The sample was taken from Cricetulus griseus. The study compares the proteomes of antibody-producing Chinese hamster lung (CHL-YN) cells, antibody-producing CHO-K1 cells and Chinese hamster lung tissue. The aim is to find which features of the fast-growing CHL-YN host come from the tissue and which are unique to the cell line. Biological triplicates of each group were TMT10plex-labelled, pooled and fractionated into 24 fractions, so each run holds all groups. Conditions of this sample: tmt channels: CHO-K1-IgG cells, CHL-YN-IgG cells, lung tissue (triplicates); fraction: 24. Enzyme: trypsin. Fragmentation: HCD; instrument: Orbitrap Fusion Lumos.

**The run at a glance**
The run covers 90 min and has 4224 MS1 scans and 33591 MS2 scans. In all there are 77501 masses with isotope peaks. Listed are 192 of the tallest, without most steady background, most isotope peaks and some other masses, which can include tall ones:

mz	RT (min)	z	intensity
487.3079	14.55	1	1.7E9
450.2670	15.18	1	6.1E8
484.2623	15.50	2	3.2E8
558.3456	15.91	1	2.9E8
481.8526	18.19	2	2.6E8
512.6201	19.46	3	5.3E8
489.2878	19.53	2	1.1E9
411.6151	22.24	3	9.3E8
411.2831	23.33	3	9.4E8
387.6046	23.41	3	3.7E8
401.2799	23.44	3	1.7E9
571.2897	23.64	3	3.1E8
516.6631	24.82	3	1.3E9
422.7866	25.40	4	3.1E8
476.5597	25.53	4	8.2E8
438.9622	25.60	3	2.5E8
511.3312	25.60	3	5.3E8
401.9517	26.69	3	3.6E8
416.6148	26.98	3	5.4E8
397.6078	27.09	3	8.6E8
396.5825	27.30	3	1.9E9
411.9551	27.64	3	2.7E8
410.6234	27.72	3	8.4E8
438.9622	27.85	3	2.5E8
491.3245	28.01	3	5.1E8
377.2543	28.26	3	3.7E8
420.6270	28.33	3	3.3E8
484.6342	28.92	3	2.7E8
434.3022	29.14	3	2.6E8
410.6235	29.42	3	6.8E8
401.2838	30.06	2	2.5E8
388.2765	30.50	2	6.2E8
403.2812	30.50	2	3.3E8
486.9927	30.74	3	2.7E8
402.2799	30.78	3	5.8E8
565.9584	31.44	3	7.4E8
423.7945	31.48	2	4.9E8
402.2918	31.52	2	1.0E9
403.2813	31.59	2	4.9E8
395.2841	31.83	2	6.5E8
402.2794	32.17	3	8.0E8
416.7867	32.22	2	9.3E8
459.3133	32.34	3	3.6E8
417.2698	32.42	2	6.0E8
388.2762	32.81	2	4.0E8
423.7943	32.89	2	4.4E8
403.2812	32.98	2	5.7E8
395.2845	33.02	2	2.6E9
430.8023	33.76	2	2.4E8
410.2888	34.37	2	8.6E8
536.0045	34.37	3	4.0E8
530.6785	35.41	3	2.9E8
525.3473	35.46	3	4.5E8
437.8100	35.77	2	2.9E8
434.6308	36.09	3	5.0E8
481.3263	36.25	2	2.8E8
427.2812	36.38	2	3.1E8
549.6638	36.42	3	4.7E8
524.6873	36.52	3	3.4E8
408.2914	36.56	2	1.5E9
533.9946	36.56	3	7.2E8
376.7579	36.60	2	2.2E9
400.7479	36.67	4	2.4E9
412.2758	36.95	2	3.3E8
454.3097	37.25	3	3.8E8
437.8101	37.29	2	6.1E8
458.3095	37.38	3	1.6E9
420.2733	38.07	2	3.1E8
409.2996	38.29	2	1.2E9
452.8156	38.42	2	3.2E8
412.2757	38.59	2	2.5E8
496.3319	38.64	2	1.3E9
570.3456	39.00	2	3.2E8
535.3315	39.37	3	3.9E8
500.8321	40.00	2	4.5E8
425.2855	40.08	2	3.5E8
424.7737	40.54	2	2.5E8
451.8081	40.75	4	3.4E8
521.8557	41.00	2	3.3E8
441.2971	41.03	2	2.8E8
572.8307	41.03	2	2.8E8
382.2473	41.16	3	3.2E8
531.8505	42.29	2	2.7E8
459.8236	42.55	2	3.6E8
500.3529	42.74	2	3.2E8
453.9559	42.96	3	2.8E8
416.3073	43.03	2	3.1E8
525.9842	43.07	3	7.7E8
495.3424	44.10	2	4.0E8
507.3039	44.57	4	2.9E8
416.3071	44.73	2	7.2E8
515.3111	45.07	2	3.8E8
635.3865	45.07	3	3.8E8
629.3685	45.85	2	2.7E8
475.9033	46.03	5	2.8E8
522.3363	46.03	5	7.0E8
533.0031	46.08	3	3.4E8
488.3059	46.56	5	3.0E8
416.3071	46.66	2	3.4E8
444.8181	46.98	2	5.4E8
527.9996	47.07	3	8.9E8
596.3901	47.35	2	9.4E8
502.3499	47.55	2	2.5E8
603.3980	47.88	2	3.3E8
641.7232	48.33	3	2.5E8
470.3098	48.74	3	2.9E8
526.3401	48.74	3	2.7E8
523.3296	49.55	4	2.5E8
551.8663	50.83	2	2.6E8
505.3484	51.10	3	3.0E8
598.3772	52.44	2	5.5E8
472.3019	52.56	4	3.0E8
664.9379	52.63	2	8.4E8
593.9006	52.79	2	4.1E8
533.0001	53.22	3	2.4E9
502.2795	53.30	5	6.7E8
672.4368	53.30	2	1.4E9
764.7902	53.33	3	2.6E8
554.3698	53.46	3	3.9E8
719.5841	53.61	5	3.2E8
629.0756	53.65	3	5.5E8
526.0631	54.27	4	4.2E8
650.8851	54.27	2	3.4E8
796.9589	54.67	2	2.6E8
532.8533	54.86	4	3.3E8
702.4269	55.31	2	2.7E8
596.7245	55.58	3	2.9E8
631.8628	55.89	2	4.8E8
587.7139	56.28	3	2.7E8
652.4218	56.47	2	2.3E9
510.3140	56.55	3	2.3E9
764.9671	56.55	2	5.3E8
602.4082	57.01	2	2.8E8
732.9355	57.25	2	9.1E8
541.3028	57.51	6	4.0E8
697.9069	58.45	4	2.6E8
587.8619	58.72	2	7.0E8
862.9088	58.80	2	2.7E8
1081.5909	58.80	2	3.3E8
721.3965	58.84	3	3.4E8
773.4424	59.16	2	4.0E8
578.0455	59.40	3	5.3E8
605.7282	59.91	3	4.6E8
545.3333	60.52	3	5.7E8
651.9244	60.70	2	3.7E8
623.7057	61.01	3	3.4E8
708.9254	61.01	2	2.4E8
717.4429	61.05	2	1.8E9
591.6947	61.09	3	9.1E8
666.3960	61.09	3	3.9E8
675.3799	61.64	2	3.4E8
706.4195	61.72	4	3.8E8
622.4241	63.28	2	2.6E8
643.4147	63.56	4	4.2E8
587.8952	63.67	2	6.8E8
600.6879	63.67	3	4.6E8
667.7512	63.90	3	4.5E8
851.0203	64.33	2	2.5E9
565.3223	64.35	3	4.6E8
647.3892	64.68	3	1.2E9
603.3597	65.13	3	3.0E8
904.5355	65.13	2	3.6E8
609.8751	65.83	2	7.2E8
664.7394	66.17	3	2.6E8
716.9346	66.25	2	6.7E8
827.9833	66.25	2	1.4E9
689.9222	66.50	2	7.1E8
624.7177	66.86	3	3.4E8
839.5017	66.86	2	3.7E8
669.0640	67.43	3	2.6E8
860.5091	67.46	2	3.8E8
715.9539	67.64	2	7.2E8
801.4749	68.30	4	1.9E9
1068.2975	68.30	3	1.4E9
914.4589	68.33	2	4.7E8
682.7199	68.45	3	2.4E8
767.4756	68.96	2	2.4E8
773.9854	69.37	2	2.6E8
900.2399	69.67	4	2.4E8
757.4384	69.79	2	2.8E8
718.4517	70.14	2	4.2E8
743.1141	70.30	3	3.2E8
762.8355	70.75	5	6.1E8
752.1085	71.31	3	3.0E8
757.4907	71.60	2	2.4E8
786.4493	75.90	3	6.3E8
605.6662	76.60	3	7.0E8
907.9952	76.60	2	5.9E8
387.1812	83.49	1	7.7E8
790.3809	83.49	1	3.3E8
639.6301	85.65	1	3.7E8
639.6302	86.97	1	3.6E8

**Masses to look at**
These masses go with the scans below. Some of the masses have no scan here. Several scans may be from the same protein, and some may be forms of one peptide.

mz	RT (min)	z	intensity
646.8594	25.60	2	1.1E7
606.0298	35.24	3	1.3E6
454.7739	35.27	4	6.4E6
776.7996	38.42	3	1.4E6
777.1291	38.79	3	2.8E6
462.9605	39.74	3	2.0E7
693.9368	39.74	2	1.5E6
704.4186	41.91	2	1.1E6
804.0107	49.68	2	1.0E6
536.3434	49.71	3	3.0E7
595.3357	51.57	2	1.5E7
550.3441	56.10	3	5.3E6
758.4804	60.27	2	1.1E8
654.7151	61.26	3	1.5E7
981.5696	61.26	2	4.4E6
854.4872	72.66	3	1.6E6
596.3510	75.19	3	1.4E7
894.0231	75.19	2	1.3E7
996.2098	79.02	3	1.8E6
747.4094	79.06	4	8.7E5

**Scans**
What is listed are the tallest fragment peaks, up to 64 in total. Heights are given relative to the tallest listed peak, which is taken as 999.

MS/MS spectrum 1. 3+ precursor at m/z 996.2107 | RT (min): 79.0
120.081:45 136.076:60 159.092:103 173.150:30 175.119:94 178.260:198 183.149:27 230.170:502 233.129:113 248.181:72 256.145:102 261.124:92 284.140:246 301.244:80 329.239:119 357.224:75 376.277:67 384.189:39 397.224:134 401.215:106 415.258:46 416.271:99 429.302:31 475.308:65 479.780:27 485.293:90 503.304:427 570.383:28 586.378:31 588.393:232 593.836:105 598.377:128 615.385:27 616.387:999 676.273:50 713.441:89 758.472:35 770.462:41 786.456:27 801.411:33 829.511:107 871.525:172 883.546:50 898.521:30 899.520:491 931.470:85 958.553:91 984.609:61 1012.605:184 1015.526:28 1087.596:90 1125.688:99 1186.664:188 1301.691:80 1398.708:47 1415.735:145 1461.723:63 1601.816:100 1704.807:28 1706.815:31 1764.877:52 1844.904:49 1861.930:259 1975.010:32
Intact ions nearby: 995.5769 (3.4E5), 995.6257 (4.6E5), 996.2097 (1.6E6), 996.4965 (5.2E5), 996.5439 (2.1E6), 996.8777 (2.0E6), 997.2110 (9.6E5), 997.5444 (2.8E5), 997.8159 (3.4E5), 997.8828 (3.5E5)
Peak labels:
| m/z | ion |
|---|---|
| 136.08 | immonium Y |
| 159.09 | immonium W |
| 175.12 | y1 |
| 230.17 | intact tag |
| 233.13 | int. PY-CO |
| 256.15 | int. PW-CO |
| 261.12 | int. PY |
| 284.14 | int. PW |
| 301.24 | a1 |
| 329.24 | b1 |
| 384.19 | y3-NH3 |
| 397.22 | int. LPW |
| 401.22 | y3 |
| 415.26 | y5++ |
| 416.27 | b2 |
| 429.30 | int. AK(+229.16) |
| 475.31 | a3 |
| 479.78 | y6++ |
| 485.29 | b3-H2O |
| 503.30 | b3 |
| 588.39 | a4 |
| 593.84 | y8++ |
| 598.38 | b4-H2O |
| 616.39 | b4 |
| 676.27 | int. PYWND |
| 713.44 | b5 |
| 758.47 | y4 |
| 801.41 | y11++ |
| 829.51 | y5 |
| 871.53 | a6 |
| 899.52 | b6 |
| 931.47 | y13++ |
| 958.55 | y6 |
| 984.61 | a7 |
| 1012.61 | b7 |
| 1087.60 | y7 |
| 1125.69 | b8 |
| 1186.66 | y8 |
| 1301.69 | y9 |
| 1398.71 | y10-NH3 |
| 1415.74 | y10 |
| 1601.82 | y11 |
| 1764.88 | y12 |
| 1844.90 | y13-NH3 |
| 1861.93 | y13 |
| 1975.01 | y14 |
Peptide call: (+229.16)-VSSLPWLLPYWNDVEEAK(+229.16)PER (high)
Protein: Isoamyl acetate-hydrolyzing esterase 1 homolog (I79_023269, G3IHH9)

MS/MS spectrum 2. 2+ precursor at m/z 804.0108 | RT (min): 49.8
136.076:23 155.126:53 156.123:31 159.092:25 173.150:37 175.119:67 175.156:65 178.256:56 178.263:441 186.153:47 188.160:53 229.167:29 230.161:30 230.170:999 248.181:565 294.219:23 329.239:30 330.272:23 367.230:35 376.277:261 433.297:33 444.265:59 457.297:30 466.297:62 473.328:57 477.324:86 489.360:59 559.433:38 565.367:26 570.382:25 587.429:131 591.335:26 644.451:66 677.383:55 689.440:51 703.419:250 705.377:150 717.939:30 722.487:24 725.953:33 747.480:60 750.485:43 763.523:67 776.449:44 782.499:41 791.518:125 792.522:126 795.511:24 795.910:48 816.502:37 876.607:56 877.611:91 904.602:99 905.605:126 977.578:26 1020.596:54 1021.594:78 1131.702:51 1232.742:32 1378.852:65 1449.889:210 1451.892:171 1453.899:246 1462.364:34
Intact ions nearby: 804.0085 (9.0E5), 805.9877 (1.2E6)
Peak labels:
| m/z | ion |
|---|---|
| 230.17 | intact tag |
| 376.28 | y1 |
| 477.32 | y2 |
| 559.43 | a1 |
| 587.43 | b1 |
| 644.45 | b2 |
| 703.42 | y4 |
| 763.52 | a3 |
| 791.52 | b3 |
| 792.52 | b3 13C |
| 816.50 | y5 |
| 876.61 | a4 |
| 904.60 | b4 |
| 1020.60 | y7 |
Peptide call: (+229.16)-K(+229.16)GFLPETK(+229.16) (high)
Protein: Myb-binding protein 1A isoform X3 (Mybbp1a, A0A9J7GDD4)

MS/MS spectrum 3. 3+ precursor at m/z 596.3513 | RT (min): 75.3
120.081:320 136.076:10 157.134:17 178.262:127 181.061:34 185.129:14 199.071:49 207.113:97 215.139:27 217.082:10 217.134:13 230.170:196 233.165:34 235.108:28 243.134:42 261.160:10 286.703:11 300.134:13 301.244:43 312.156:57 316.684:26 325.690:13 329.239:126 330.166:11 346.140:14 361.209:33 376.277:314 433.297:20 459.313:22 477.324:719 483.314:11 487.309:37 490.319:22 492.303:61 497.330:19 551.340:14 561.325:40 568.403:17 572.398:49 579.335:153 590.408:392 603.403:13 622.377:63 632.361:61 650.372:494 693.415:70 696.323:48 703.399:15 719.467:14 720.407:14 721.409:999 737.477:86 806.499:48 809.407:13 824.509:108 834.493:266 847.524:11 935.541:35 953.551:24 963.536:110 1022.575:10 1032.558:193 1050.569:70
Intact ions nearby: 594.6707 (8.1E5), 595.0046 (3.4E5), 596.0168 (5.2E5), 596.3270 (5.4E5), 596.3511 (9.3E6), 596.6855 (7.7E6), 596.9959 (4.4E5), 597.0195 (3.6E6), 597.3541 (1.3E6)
Peak labels:
| m/z | ion |
|---|---|
| 120.08 | immonium F |
| 136.08 | immonium Y |
| 157.13 | int. AL-CO |
| 185.13 | int. AL |
| 199.07 | int. ES-H2O |
| 207.11 | int. SF-CO |
| 215.14 | int. LT |
| 217.08 | int. ES |
| 230.17 | intact tag |
| 233.17 | int. FL-CO |
| 235.11 | int. SF |
| 243.13 | int. LE |
| 261.16 | int. FL |
| 286.70 | y3-H2O++ |
| 301.24 | a1 |
| 312.16 | int. LES-H2O |
| 329.24 | b1 |
| 330.17 | int. LES |
| 376.28 | y1 |
| 459.31 | y2-H2O |
| 477.32 | y2 |
| 492.30 | b2 |
| 551.34 | a3 |
| 561.33 | b3-H2O |
| 572.40 | y3-H2O |
| 579.34 | b3 |
| 590.41 | y3 |
| 622.38 | a4 |
| 632.36 | b4-H2O |
| 650.37 | b4 |
| 693.42 | a5 |
| 703.40 | b5-H2O |
| 719.47 | y4-H2O |
| 721.41 | b5 |
| 737.48 | y4 |
| 806.50 | y5-H2O |
| 824.51 | y5 |
| 834.49 | b6 |
| 935.54 | y6-H2O |
| 953.55 | y6 |
| 963.54 | b7 |
| 1022.58 | a8 |
| 1032.56 | b8-H2O |
| 1050.57 | b8 |
Peptide call: (+229.16)-VYSAALESFLTK(+229.16) (high)
Protein: Myb-binding protein 1A isoform X3 (Mybbp1a, A0A9J7GDD4)

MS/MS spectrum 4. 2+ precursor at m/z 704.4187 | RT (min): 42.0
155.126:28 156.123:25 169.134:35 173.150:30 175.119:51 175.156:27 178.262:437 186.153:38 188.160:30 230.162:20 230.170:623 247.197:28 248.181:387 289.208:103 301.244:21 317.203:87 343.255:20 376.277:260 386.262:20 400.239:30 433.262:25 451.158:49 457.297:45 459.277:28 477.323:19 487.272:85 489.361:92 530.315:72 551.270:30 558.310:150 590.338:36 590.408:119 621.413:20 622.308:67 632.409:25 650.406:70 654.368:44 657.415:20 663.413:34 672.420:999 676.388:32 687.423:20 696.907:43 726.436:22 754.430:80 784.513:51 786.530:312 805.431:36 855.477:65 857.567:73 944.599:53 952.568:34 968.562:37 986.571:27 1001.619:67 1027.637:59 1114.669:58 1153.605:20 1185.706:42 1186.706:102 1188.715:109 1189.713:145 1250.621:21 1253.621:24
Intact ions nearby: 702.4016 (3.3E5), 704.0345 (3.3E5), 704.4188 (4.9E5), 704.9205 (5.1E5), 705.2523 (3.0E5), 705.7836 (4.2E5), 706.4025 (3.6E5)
Peak labels:
| m/z | ion |
|---|---|
| 230.17 | intact tag |
| 289.21 | a1 |
| 317.20 | b1 |
| 376.28 | y1 |
| 400.24 | b2-CH4SO |
| 487.27 | b3-CH4SO |
| 489.36 | y2 |
| 551.27 | b3 |
| 558.31 | b4-CH4SO |
| 590.41 | y3 |
| 622.31 | b4 |
| 672.42 | precursor-CH4SO++ |
| 754.43 | b6-CH4SO |
| 786.53 | y5 |
| 855.48 | b7-CH4SO |
| 857.57 | y6 |
| 944.60 | y7 |
| 968.56 | b8-CH4SO |
| 1027.64 | y8-CH4SO |
Peptide call: (+229.16)-SM(+15.99)SAPVTLK(+229.16) (high)
Protein: Acyl-coenzyme A thioesterase 9 (H671_xg20731, A0A061HZ82)

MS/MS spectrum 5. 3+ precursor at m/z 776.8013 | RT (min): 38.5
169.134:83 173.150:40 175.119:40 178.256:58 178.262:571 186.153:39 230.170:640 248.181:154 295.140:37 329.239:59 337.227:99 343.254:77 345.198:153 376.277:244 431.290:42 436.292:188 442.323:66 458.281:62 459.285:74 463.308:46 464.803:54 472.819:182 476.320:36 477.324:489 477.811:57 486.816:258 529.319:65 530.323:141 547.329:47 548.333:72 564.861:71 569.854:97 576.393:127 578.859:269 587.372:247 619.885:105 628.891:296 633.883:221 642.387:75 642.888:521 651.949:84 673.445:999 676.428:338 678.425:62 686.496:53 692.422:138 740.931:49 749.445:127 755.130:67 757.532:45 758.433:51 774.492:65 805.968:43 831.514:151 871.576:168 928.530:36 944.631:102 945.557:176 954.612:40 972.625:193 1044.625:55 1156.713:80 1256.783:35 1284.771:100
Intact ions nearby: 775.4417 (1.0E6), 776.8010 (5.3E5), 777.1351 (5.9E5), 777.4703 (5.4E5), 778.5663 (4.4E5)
Peak labels:
| m/z | ion |
|---|---|
| 230.17 | intact tag |
| 329.24 | b1 |
| 337.23 | y4++ |
| 376.28 | y1 |
| 436.29 | b4++ |
| 477.32 | y2 |
| 477.81 | b5-H2O++ |
| 486.82 | b5++ |
| 569.85 | b7-H2O++ |
| 576.39 | y3 |
| 578.86 | b7++ |
| 633.88 | b8-H2O++ |
| 642.89 | b8++ |
| 673.45 | y4 |
| 686.50 | b2 |
| 692.42 | b9++ |
| 740.93 | b10-NH3++ |
| 749.45 | b10++ |
| 757.53 | b3 |
| 774.49 | y5 |
| 831.51 | y6 |
| 871.58 | b4 |
| 928.53 | y7-NH3 |
| 944.63 | a5 |
| 945.56 | y7 |
| 954.61 | b5-H2O |
| 972.63 | b5 |
| 1044.63 | y8 |
| 1156.71 | b7 |
| 1284.77 | b8 |
Peptide call: (+229.16)-VK(+229.16)ANTPSQVNGTPVTK(+229.16) (high)
Protein: Myb-binding protein 1A isoform X3 (Mybbp1a, A0A9J7GDD4)

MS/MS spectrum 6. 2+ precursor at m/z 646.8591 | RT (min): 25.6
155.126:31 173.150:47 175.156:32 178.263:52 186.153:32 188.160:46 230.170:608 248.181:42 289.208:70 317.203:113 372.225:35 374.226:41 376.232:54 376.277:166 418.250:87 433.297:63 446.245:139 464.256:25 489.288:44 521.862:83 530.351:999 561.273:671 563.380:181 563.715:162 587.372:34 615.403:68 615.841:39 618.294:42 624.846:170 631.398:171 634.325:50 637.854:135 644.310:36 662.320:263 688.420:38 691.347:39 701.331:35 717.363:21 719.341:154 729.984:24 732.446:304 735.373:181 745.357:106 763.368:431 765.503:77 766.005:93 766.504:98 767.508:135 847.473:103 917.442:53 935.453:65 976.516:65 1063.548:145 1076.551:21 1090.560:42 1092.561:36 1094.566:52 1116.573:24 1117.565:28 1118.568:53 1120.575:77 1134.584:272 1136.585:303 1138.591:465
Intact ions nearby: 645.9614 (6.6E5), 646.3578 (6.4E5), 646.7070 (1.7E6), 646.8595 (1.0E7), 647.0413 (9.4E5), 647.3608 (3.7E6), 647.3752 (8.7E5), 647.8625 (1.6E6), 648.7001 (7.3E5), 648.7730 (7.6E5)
Peak labels:
| m/z | ion |
|---|---|
| 230.17 | intact tag |
| 289.21 | a1 |
| 317.20 | b1 |
| 376.28 | y1 |
| 418.25 | a2 |
| 433.30 | y2 |
| 446.25 | b2 |
| 530.35 | y3 |
| 561.27 | b3 |
| 631.40 | y4 |
| 634.33 | a4 |
| 637.85 | precursor-H2O++ |
| 644.31 | b4-H2O |
| 662.32 | b4 |
| 732.45 | y5 |
| 735.37 | a5 |
| 745.36 | b5-H2O |
| 763.37 | b5 |
| 847.47 | y6 |
| 917.44 | b7 |
| 976.52 | y7 |
Peptide call: (+229.16)-SEDTTPGK(+229.16) (high)
Protein: Myb-binding protein 1A isoform X3 (Mybbp1a, A0A9J7GDD4)

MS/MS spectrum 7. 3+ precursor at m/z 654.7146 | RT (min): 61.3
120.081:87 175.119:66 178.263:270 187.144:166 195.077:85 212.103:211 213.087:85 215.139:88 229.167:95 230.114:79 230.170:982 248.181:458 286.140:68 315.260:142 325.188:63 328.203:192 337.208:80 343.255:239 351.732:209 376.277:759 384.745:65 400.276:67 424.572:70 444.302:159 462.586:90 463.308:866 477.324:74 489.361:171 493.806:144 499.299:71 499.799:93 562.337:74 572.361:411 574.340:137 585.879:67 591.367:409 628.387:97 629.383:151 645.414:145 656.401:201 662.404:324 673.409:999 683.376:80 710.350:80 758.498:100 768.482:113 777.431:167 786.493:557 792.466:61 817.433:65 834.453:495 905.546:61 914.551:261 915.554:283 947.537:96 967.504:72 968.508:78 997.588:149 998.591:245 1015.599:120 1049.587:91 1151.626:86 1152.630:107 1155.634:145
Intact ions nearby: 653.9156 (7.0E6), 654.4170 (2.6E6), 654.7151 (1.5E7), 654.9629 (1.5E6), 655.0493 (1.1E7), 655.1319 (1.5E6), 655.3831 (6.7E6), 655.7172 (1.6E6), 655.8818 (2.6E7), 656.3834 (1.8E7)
Peak labels:
| m/z | ion |
|---|---|
| 187.14 | int. TL-CO |
| 212.10 | int. TQ-H2O |
| 215.14 | int. TL |
| 230.11 | int. TQ |
| 230.17 | intact tag |
| 286.14 | int. LGD |
| 315.26 | a1 |
| 343.26 | b1 |
| 376.28 | y1 |
| 444.30 | b2 |
| 463.31 | y2 |
| 572.36 | b3 |
| 574.34 | y3-NH3 |
| 591.37 | y3 |
| 645.41 | a4 |
| 662.40 | y4 |
| 673.41 | b4 |
| 758.50 | a5 |
| 768.48 | b5-H2O |
| 777.43 | y5 |
| 786.49 | b5 |
| 817.43 | y6-NH3 |
| 834.45 | y6 |
| 914.55 | b6 |
| 915.55 | b6 13C |
| 947.54 | y7 |
| 997.59 | b7-H2O |
| 1015.60 | b7 |
Peptide call: (+229.16)-LTQTLQTLGDAQSK(+229.16) (high)
Protein: Myb-binding protein 1A isoform X3 (Mybbp1a, A0A9J7GDD4)

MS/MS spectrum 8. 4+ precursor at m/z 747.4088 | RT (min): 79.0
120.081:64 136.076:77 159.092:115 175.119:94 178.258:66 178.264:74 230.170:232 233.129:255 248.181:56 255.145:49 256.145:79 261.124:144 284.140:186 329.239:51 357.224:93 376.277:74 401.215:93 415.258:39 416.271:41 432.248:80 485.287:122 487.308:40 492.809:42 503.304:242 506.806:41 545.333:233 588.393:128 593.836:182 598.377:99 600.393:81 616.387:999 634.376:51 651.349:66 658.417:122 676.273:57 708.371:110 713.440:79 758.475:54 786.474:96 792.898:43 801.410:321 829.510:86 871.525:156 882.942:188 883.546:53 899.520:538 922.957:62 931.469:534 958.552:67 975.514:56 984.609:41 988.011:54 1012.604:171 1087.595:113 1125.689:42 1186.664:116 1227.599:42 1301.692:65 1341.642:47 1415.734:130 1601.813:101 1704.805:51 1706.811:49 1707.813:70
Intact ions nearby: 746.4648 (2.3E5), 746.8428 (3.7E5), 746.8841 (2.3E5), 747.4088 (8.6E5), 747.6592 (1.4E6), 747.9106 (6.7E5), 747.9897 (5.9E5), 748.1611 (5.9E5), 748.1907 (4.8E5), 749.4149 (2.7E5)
Same neutral mass as scan 1, at another charge and at about the same time. The peaks in common include scan 1's y7, y8, y8++, y9, y10, y11, y11++ and y13++.
Peak labels:
| m/z | ion |
|---|---|
| 136.08 | immonium Y |
| 159.09 | immonium W |
| 175.12 | y1 |
| 230.17 | intact tag |
| 233.13 | int. PY-CO |
| 256.15 | int. PW-CO |
| 261.12 | int. PY |
| 284.14 | int. PW |
| 329.24 | b1 |
| 401.22 | y3 |
| 415.26 | y5++ |
| 416.27 | b2 |
| 503.30 | b3 |
| 588.39 | a4 |
| 593.84 | y8++ |
| 598.38 | b4-H2O |
| 616.39 | b4 |
| 651.35 | y9++ |
| 676.27 | int. PYWND |
| 708.37 | y10++ |
| 713.44 | b5 |
| 758.48 | y4 |
| 792.90 | y11-NH3++ |
| 801.41 | y11++ |
| 829.51 | y5 |
| 871.53 | a6 |
| 882.94 | y12++ |
| 899.52 | b6 |
| 922.96 | y13-NH3++ |
| 931.47 | y13++ |
| 958.55 | y6 |
| 984.61 | a7 |
| 988.01 | y14++ |
| 1012.60 | b7 |
| 1087.60 | y7 |
| 1125.69 | b8 |
| 1186.66 | y8 |
| 1301.69 | y9 |
| 1415.73 | y10 |
| 1601.81 | y11 |
Peptide call: (+229.16)-VSSLPWLLPYWNDVEEAK(+229.16)PER (high)
Protein: Isoamyl acetate-hydrolyzing esterase 1 homolog (I79_023269, G3IHH9)

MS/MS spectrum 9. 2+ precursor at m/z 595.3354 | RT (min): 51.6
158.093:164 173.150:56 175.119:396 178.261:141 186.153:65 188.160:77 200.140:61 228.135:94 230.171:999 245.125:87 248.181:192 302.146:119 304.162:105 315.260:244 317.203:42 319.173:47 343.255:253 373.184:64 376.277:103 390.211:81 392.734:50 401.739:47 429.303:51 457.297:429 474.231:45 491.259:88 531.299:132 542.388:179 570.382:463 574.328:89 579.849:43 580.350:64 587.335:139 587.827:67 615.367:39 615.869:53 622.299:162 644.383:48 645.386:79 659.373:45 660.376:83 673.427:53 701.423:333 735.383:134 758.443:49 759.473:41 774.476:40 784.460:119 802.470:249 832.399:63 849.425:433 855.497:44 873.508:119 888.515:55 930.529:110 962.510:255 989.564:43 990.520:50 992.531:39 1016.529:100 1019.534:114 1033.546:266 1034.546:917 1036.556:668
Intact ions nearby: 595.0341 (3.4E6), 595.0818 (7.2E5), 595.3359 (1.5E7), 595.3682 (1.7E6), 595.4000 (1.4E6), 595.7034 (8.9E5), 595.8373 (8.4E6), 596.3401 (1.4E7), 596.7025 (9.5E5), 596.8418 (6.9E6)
Peak labels:
| m/z | ion |
|---|---|
| 158.09 | y1-NH3 |
| 175.12 | y1 |
| 230.17 | intact tag |
| 304.16 | y2 |
| 317.20 | b1 |
| 531.30 | b3 |
| 644.38 | b4 |
| 659.37 | y5 |
Peptide call: (+229.16)-SVDILEER (medium); else (+229.16)-SVDLELER (very low)
More than one sequence is compatible with the scan.
Protein: Isoamyl acetate-hydrolyzing esterase 1 homolog (I79_023269, G3IHH9), if the peptide is right

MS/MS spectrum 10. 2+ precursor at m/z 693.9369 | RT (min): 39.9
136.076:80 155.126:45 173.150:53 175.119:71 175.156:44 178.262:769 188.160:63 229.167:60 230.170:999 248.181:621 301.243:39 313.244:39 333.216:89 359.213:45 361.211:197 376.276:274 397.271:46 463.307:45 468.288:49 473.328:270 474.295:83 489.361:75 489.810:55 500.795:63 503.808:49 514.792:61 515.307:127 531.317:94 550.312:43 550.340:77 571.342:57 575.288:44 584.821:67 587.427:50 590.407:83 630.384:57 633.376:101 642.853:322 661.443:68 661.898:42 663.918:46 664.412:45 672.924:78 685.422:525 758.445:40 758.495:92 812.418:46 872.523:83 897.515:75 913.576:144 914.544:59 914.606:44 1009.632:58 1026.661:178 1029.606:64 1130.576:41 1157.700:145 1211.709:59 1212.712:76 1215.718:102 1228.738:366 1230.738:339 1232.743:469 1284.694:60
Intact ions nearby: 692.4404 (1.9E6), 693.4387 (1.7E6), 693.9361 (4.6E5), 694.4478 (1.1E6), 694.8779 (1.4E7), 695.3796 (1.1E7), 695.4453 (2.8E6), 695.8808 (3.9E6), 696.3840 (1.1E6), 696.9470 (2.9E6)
Peak labels:
| m/z | ion |
|---|---|
| 230.17 | intact tag |
| 333.22 | a1 |
| 361.21 | b1 |
| 376.28 | y1 |
| 473.33 | y2 |
| 474.30 | b2 |
| 531.32 | b3 |
| 630.38 | b4 |
| 685.42 | precursor-NH3++ |
| 758.45 | b5 |
| 897.52 | b6-NH3 |
| 913.58 | y6 |
| 914.54 | b6 |
| 1009.63 | y7-NH3 |
| 1026.66 | y7 |
Peptide call: (+229.16)-MLGVQRPK(+229.16) (high)
Protein: Myb-binding protein 1A isoform X3 (Mybbp1a, A0A9J7GDD4)

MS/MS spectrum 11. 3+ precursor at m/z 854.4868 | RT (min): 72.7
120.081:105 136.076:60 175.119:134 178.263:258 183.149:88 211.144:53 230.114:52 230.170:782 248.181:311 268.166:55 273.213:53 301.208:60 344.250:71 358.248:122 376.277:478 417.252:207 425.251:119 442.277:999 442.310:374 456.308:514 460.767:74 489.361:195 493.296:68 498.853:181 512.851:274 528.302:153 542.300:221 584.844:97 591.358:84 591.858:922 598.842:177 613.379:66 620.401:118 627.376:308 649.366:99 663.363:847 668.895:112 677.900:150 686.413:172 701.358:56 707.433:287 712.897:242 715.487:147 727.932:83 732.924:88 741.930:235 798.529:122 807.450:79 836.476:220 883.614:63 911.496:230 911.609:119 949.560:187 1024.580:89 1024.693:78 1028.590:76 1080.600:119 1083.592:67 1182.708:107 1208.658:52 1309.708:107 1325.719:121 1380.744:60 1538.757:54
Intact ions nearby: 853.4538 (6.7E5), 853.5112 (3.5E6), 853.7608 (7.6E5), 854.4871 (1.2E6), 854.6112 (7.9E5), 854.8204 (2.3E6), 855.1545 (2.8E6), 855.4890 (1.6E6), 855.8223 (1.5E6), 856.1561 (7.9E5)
Peak labels:
| m/z | ion |
|---|---|
| 136.08 | immonium Y |
| 175.12 | y1 |
| 230.17 | intact tag |
| 268.17 | int. PLG |
| 417.25 | b3++ |
| 425.25 | y4-NH3 |
| 442.28 | y4 |
| 460.77 | b4++ |
| 542.30 | b5++ |
| 598.84 | b6++ |
| 663.36 | b7++ |
| 701.36 | y7 |
| 712.90 | b8++ |
| 911.50 | y9 |
| 1024.58 | y10 |
| 1083.59 | b5 |
| 1325.72 | b7 |
Peptide call: (+229.16)-MK(+229.16)DSYIEVLLPLGSDPGLR (high)
Protein: Acyl-coenzyme A thioesterase 9 (H671_xg20731, A0A061HZ82)

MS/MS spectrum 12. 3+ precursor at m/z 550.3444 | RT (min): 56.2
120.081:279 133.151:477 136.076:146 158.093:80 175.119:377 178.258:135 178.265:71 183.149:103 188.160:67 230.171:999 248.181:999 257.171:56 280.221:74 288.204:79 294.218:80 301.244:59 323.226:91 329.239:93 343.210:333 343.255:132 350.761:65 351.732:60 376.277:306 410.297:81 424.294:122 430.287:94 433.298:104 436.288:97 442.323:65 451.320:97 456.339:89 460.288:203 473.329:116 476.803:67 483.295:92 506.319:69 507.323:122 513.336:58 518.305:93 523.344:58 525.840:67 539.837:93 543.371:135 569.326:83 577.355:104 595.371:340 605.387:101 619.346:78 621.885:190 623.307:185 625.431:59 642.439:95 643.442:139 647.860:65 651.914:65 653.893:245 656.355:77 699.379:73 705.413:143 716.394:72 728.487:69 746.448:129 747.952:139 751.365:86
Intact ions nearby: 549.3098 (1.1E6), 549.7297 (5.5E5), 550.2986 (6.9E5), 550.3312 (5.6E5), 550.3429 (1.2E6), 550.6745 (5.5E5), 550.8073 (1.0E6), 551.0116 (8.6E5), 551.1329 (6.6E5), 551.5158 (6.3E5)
Peak labels:
| m/z | ion |
|---|---|
| 120.08 | immonium F |
| 158.09 | y1-NH3 |
| 175.12 | y1 |
| 230.17 | intact tag |
| 294.22 | b1++ |
| 350.76 | b2++ |
| 424.29 | b3++ |
| 460.29 | y4 |
| 595.37 | b6++ |
| 651.91 | b7++ |
Peptide call: (+229.16)-K(+229.16)LFVQDLATR (high)
Protein: Kinesin-like protein (H671_3g9463, A0A061IA72)

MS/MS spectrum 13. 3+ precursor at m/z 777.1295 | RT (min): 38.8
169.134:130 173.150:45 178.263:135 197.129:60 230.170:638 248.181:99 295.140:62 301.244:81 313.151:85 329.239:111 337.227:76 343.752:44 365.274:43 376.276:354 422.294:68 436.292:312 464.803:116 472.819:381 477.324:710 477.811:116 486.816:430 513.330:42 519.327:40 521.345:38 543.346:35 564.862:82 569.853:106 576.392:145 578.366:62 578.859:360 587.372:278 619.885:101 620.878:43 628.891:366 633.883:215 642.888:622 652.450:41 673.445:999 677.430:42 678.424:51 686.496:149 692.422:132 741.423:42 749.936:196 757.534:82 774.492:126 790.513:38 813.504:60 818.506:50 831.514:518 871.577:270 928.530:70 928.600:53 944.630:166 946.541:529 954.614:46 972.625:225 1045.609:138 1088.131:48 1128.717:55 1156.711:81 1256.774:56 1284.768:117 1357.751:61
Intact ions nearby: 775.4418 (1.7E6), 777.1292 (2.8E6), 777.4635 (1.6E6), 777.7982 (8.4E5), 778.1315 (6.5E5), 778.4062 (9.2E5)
Compared with scan 5, this peptide measures about 0.98 Da heavier. Shared peaks include that scan's b9++, y1, y2, y3, y4, y4++, y5 and y6. Shifted by that mass, divided by the ion's charge: that scan's b10++ to 749.94, y7 to 946.54, y8 to 1045.61.
Peak labels:
| m/z | ion |
|---|---|
| 169.13 | int. PV-CO |
| 197.13 | int. PV |
| 230.17 | intact tag |
| 295.14 | int. NTP-H2O |
| 301.24 | a1 |
| 313.15 | int. NTP |
| 329.24 | b1 |
| 337.23 | y4++ |
| 343.75 | b2++ |
| 376.28 | y1 |
| 436.29 | b4++ |
| 477.32 | y2 |
| 477.81 | b5-H2O++ |
| 486.82 | b5++ |
| 543.35 | int. K(+229.16)AN |
| 569.85 | b7-H2O++ |
| 576.39 | y3 |
| 578.86 | b7++ |
| 633.88 | b8-H2O++ |
| 642.89 | b8++ |
| 673.45 | y4 |
| 686.50 | b2 |
| 692.42 | b9++ |
| 741.42 | b10-NH3++ |
| 749.94 | b10++ |
| 757.53 | b3 |
| 774.49 | y5 |
| 813.50 | y6-H2O |
| 831.51 | y6 |
| 871.58 | b4 |
| 928.53 | y7-H2O |
| 944.63 | a5 |
| 946.54 | y7 |
| 954.61 | b5-H2O |
| 972.63 | b5 |
| 1045.61 | y8 |
| 1128.72 | a7 |
| 1156.71 | b7 |
| 1256.77 | a8 |
| 1284.77 | b8 |
| 1357.75 | y11 |
Peptide call: (+229.16)-VK(+229.16)ANTPSQVN(+0.98)GTPVTK(+229.16) (high)
Protein: Myb-binding protein 1A isoform X3 (Mybbp1a, A0A9J7GDD4)

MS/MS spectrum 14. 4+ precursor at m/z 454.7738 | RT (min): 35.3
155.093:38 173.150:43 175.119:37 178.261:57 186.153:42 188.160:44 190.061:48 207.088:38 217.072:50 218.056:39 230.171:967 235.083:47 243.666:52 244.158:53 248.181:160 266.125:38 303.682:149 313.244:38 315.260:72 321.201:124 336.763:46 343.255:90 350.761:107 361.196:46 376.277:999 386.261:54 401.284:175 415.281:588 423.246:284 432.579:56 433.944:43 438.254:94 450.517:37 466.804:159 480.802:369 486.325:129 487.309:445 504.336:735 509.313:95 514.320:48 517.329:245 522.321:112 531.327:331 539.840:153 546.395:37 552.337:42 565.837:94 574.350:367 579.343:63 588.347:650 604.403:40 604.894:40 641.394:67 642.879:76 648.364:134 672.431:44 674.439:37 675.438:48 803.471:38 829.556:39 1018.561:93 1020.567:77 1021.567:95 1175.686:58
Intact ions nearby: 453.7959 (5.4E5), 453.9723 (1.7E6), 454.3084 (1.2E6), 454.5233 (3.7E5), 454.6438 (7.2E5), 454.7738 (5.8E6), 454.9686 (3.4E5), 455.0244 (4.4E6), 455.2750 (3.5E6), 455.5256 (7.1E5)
Peak labels:
| m/z | ion |
|---|---|
| 230.17 | intact tag |
| 244.16 | y2-NH3++ |
| 266.13 | int. HQ |
| 315.26 | a1 |
| 321.20 | y3++ |
| 343.26 | b1 |
| 350.76 | b2++ |
| 376.28 | y1 |
| 415.28 | b3++ |
| 438.25 | b7+++ |
| 450.52 | precursor-NH3++++ |
| 480.80 | b4++ |
| 486.33 | y2-H2O |
| 487.31 | y2-NH3 |
| 504.34 | y2 |
| 522.32 | b5-H2O++ |
| 531.33 | b5++ |
| 579.34 | b6-H2O++ |
| 588.35 | b6++ |
| 641.39 | y3 |
| 648.36 | b7-NH3++ |
| 829.56 | b3 |
| 1175.69 | b6 |
Peptide call: (+229.16)-LK(+229.16)EMTNHQK(+229.16) (high)
Protein: Kinesin-like protein (H671_3g9463, A0A061IA72)

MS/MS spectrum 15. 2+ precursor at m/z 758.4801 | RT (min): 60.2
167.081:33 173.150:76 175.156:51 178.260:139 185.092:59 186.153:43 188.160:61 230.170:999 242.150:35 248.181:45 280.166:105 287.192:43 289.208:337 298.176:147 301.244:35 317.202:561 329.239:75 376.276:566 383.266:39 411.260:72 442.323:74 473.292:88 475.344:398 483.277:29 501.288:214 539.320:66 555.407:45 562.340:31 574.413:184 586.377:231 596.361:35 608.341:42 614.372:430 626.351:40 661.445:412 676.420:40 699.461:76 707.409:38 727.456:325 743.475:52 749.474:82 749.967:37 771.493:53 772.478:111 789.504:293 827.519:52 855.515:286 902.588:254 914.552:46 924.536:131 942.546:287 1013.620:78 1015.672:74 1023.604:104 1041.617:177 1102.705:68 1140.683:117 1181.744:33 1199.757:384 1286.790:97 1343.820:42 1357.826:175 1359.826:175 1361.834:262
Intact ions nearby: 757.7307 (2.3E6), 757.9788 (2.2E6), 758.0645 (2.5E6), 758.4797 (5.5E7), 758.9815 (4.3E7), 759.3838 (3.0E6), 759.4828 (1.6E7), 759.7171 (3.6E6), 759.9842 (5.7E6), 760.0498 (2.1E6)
Peak labels:
| m/z | ion |
|---|---|
| 167.08 | int. PS-H2O |
| 185.09 | int. PS |
| 230.17 | intact tag |
| 242.15 | int. LQ |
| 280.17 | int. PSL-H2O |
| 289.21 | a1 |
| 298.18 | int. PSL |
| 317.20 | b1 |
| 376.28 | y1 |
| 411.26 | int. PSLL |
| 473.29 | a3 |
| 475.34 | y2 |
| 483.28 | b3-H2O |
| 501.29 | b3 |
| 539.32 | int. PSLLQ |
| 574.41 | y3 |
| 586.38 | a4 |
| 596.36 | b4-H2O |
| 614.37 | b4 |
| 626.35 | int. PSLLQS |
| 661.45 | y4 |
| 699.46 | a5 |
| 727.46 | b5 |
| 749.47 | precursor-H2O++ |
| 749.97 | precursor-NH3++ |
| 771.49 | y5-H2O |
| 772.48 | y5-NH3 |
| 789.50 | y5 |
| 827.52 | a6 |
| 855.52 | b6 |
| 902.59 | y6 |
| 914.55 | a7 |
| 924.54 | b7-H2O |
| 942.55 | b7 |
| 1013.62 | a8 |
| 1015.67 | y7 |
| 1023.60 | b8-H2O |
| 1041.62 | b8 |
| 1102.71 | y8 |
| 1140.68 | b9 |
| 1181.74 | y9-H2O |
| 1199.76 | y9 |
Peptide call: (+229.16)-SPSLLQSVVK(+229.16) (high)
Protein: Myb-binding protein 1A isoform X3 (Mybbp1a, A0A9J7GDD4)

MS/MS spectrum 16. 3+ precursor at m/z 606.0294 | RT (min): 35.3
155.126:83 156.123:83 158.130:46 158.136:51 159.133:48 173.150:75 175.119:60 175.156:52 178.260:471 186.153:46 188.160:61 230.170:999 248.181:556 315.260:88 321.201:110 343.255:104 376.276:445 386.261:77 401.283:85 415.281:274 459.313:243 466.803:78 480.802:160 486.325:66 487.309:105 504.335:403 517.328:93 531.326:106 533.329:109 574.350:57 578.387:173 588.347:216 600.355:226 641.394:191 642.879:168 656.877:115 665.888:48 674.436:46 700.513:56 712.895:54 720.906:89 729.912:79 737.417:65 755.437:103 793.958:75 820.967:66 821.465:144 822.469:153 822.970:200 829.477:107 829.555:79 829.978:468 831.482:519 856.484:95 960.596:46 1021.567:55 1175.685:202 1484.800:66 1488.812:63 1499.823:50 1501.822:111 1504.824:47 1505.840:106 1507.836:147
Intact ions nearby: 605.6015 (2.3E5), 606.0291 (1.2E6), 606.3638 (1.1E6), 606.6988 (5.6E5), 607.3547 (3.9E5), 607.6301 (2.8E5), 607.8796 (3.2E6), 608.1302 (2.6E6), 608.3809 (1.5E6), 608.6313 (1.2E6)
Same neutral mass as scan 14, in a different charge state and at about the same time. Shared peaks include that scan's b4++, b5++, b6, b6++, y1, y2, y3 and y3++.
Peak labels:
| m/z | ion |
|---|---|
| 230.17 | intact tag |
| 315.26 | a1 |
| 321.20 | y3++ |
| 343.26 | b1 |
| 376.28 | y1 |
| 415.28 | b3++ |
| 480.80 | b4++ |
| 486.33 | y2-H2O |
| 487.31 | y2-NH3 |
| 504.34 | y2 |
| 531.33 | b5++ |
| 588.35 | b6++ |
| 600.36 | precursor-NH3+++ |
| 641.39 | y3 |
| 656.88 | b7++ |
| 700.51 | b2 |
| 720.91 | b8++ |
| 737.42 | y8++ |
| 755.44 | y4 |
| 829.56 | b3 |
| 856.48 | y5 |
| 960.60 | b4 |
| 1175.69 | b6 |
Peptide call: (+229.16)-LK(+229.16)EMTNHQK(+229.16) (high)
Protein: Kinesin-like protein (H671_3g9463, A0A061IA72)

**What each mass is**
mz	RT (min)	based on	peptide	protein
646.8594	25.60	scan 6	(+229.16)-SEDTTPGK(+229.16)	Mybbp1a
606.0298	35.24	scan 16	(+229.16)-LK(+229.16)EMTNHQK(+229.16)	Kinesin-like protein (A0A061IA72)
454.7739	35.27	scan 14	(+229.16)-LK(+229.16)EMTNHQK(+229.16)	Kinesin-like protein (A0A061IA72)
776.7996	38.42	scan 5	(+229.16)-VK(+229.16)ANTPSQVNGTPVTK(+229.16)	Mybbp1a
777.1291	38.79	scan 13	(+229.16)-VK(+229.16)ANTPSQVN(+0.98)GTPVTK(+229.16)	Mybbp1a
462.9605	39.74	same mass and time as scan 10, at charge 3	(+229.16)-MLGVQRPK(+229.16)	Mybbp1a
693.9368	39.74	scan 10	(+229.16)-MLGVQRPK(+229.16)	Mybbp1a
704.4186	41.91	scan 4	(+229.16)-SM(+15.99)SAPVTLK(+229.16)	Acyl-coenzyme A thioesterase 9 (A0A061HZ82)
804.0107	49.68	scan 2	(+229.16)-K(+229.16)GFLPETK(+229.16)	Mybbp1a
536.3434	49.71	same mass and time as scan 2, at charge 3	(+229.16)-K(+229.16)GFLPETK(+229.16)	Mybbp1a
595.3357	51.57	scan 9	(+229.16)-SVDILEER (uncertain)	Isoamyl acetate-hydrolyzing esterase 1 homolog (G3IHH9), if the peptide is right
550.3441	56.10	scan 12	(+229.16)-K(+229.16)LFVQDLATR	Kinesin-like protein (A0A061IA72)
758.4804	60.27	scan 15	(+229.16)-SPSLLQSVVK(+229.16)	Mybbp1a
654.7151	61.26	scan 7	(+229.16)-LTQTLQTLGDAQSK(+229.16)	Mybbp1a
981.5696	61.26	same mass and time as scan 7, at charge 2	(+229.16)-LTQTLQTLGDAQSK(+229.16)	Mybbp1a
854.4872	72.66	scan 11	(+229.16)-MK(+229.16)DSYIEVLLPLGSDPGLR	Acyl-coenzyme A thioesterase 9 (A0A061HZ82)
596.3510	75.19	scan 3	(+229.16)-VYSAALESFLTK(+229.16)	Mybbp1a
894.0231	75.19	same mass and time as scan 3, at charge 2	(+229.16)-VYSAALESFLTK(+229.16)	Mybbp1a
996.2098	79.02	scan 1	(+229.16)-VSSLPWLLPYWNDVEEAK(+229.16)PER	Isoamyl acetate-hydrolyzing esterase 1 homolog (G3IHH9)
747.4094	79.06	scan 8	(+229.16)-VSSLPWLLPYWNDVEEAK(+229.16)PER	Isoamyl acetate-hydrolyzing esterase 1 homolog (G3IHH9)

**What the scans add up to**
- Scans 2, 3, 5, 6, 7, 10, 13 and 15: 7 peptides of Myb-binding protein 1A isoform X3 (Mybbp1a, A0A9J7GDD4). These scans cover residues 977-988, 1065-1078, 1147-1154, 1178-1185, 1192-1199, 1233-1248 and 1326-1335 of its 1347 residues.
- Scans 4 and 11: 2 peptides of Acyl-coenzyme A thioesterase 9 (H671_xg20731, A0A061HZ82). These scans cover residues 110-128 and 452-460 of its 483 residues.
- Scans 12, 14 and 16: 2 peptides of Kinesin-like protein (H671_3g9463, A0A061IA72). These scans cover residues 540-548 and 808-817 of its 970 residues.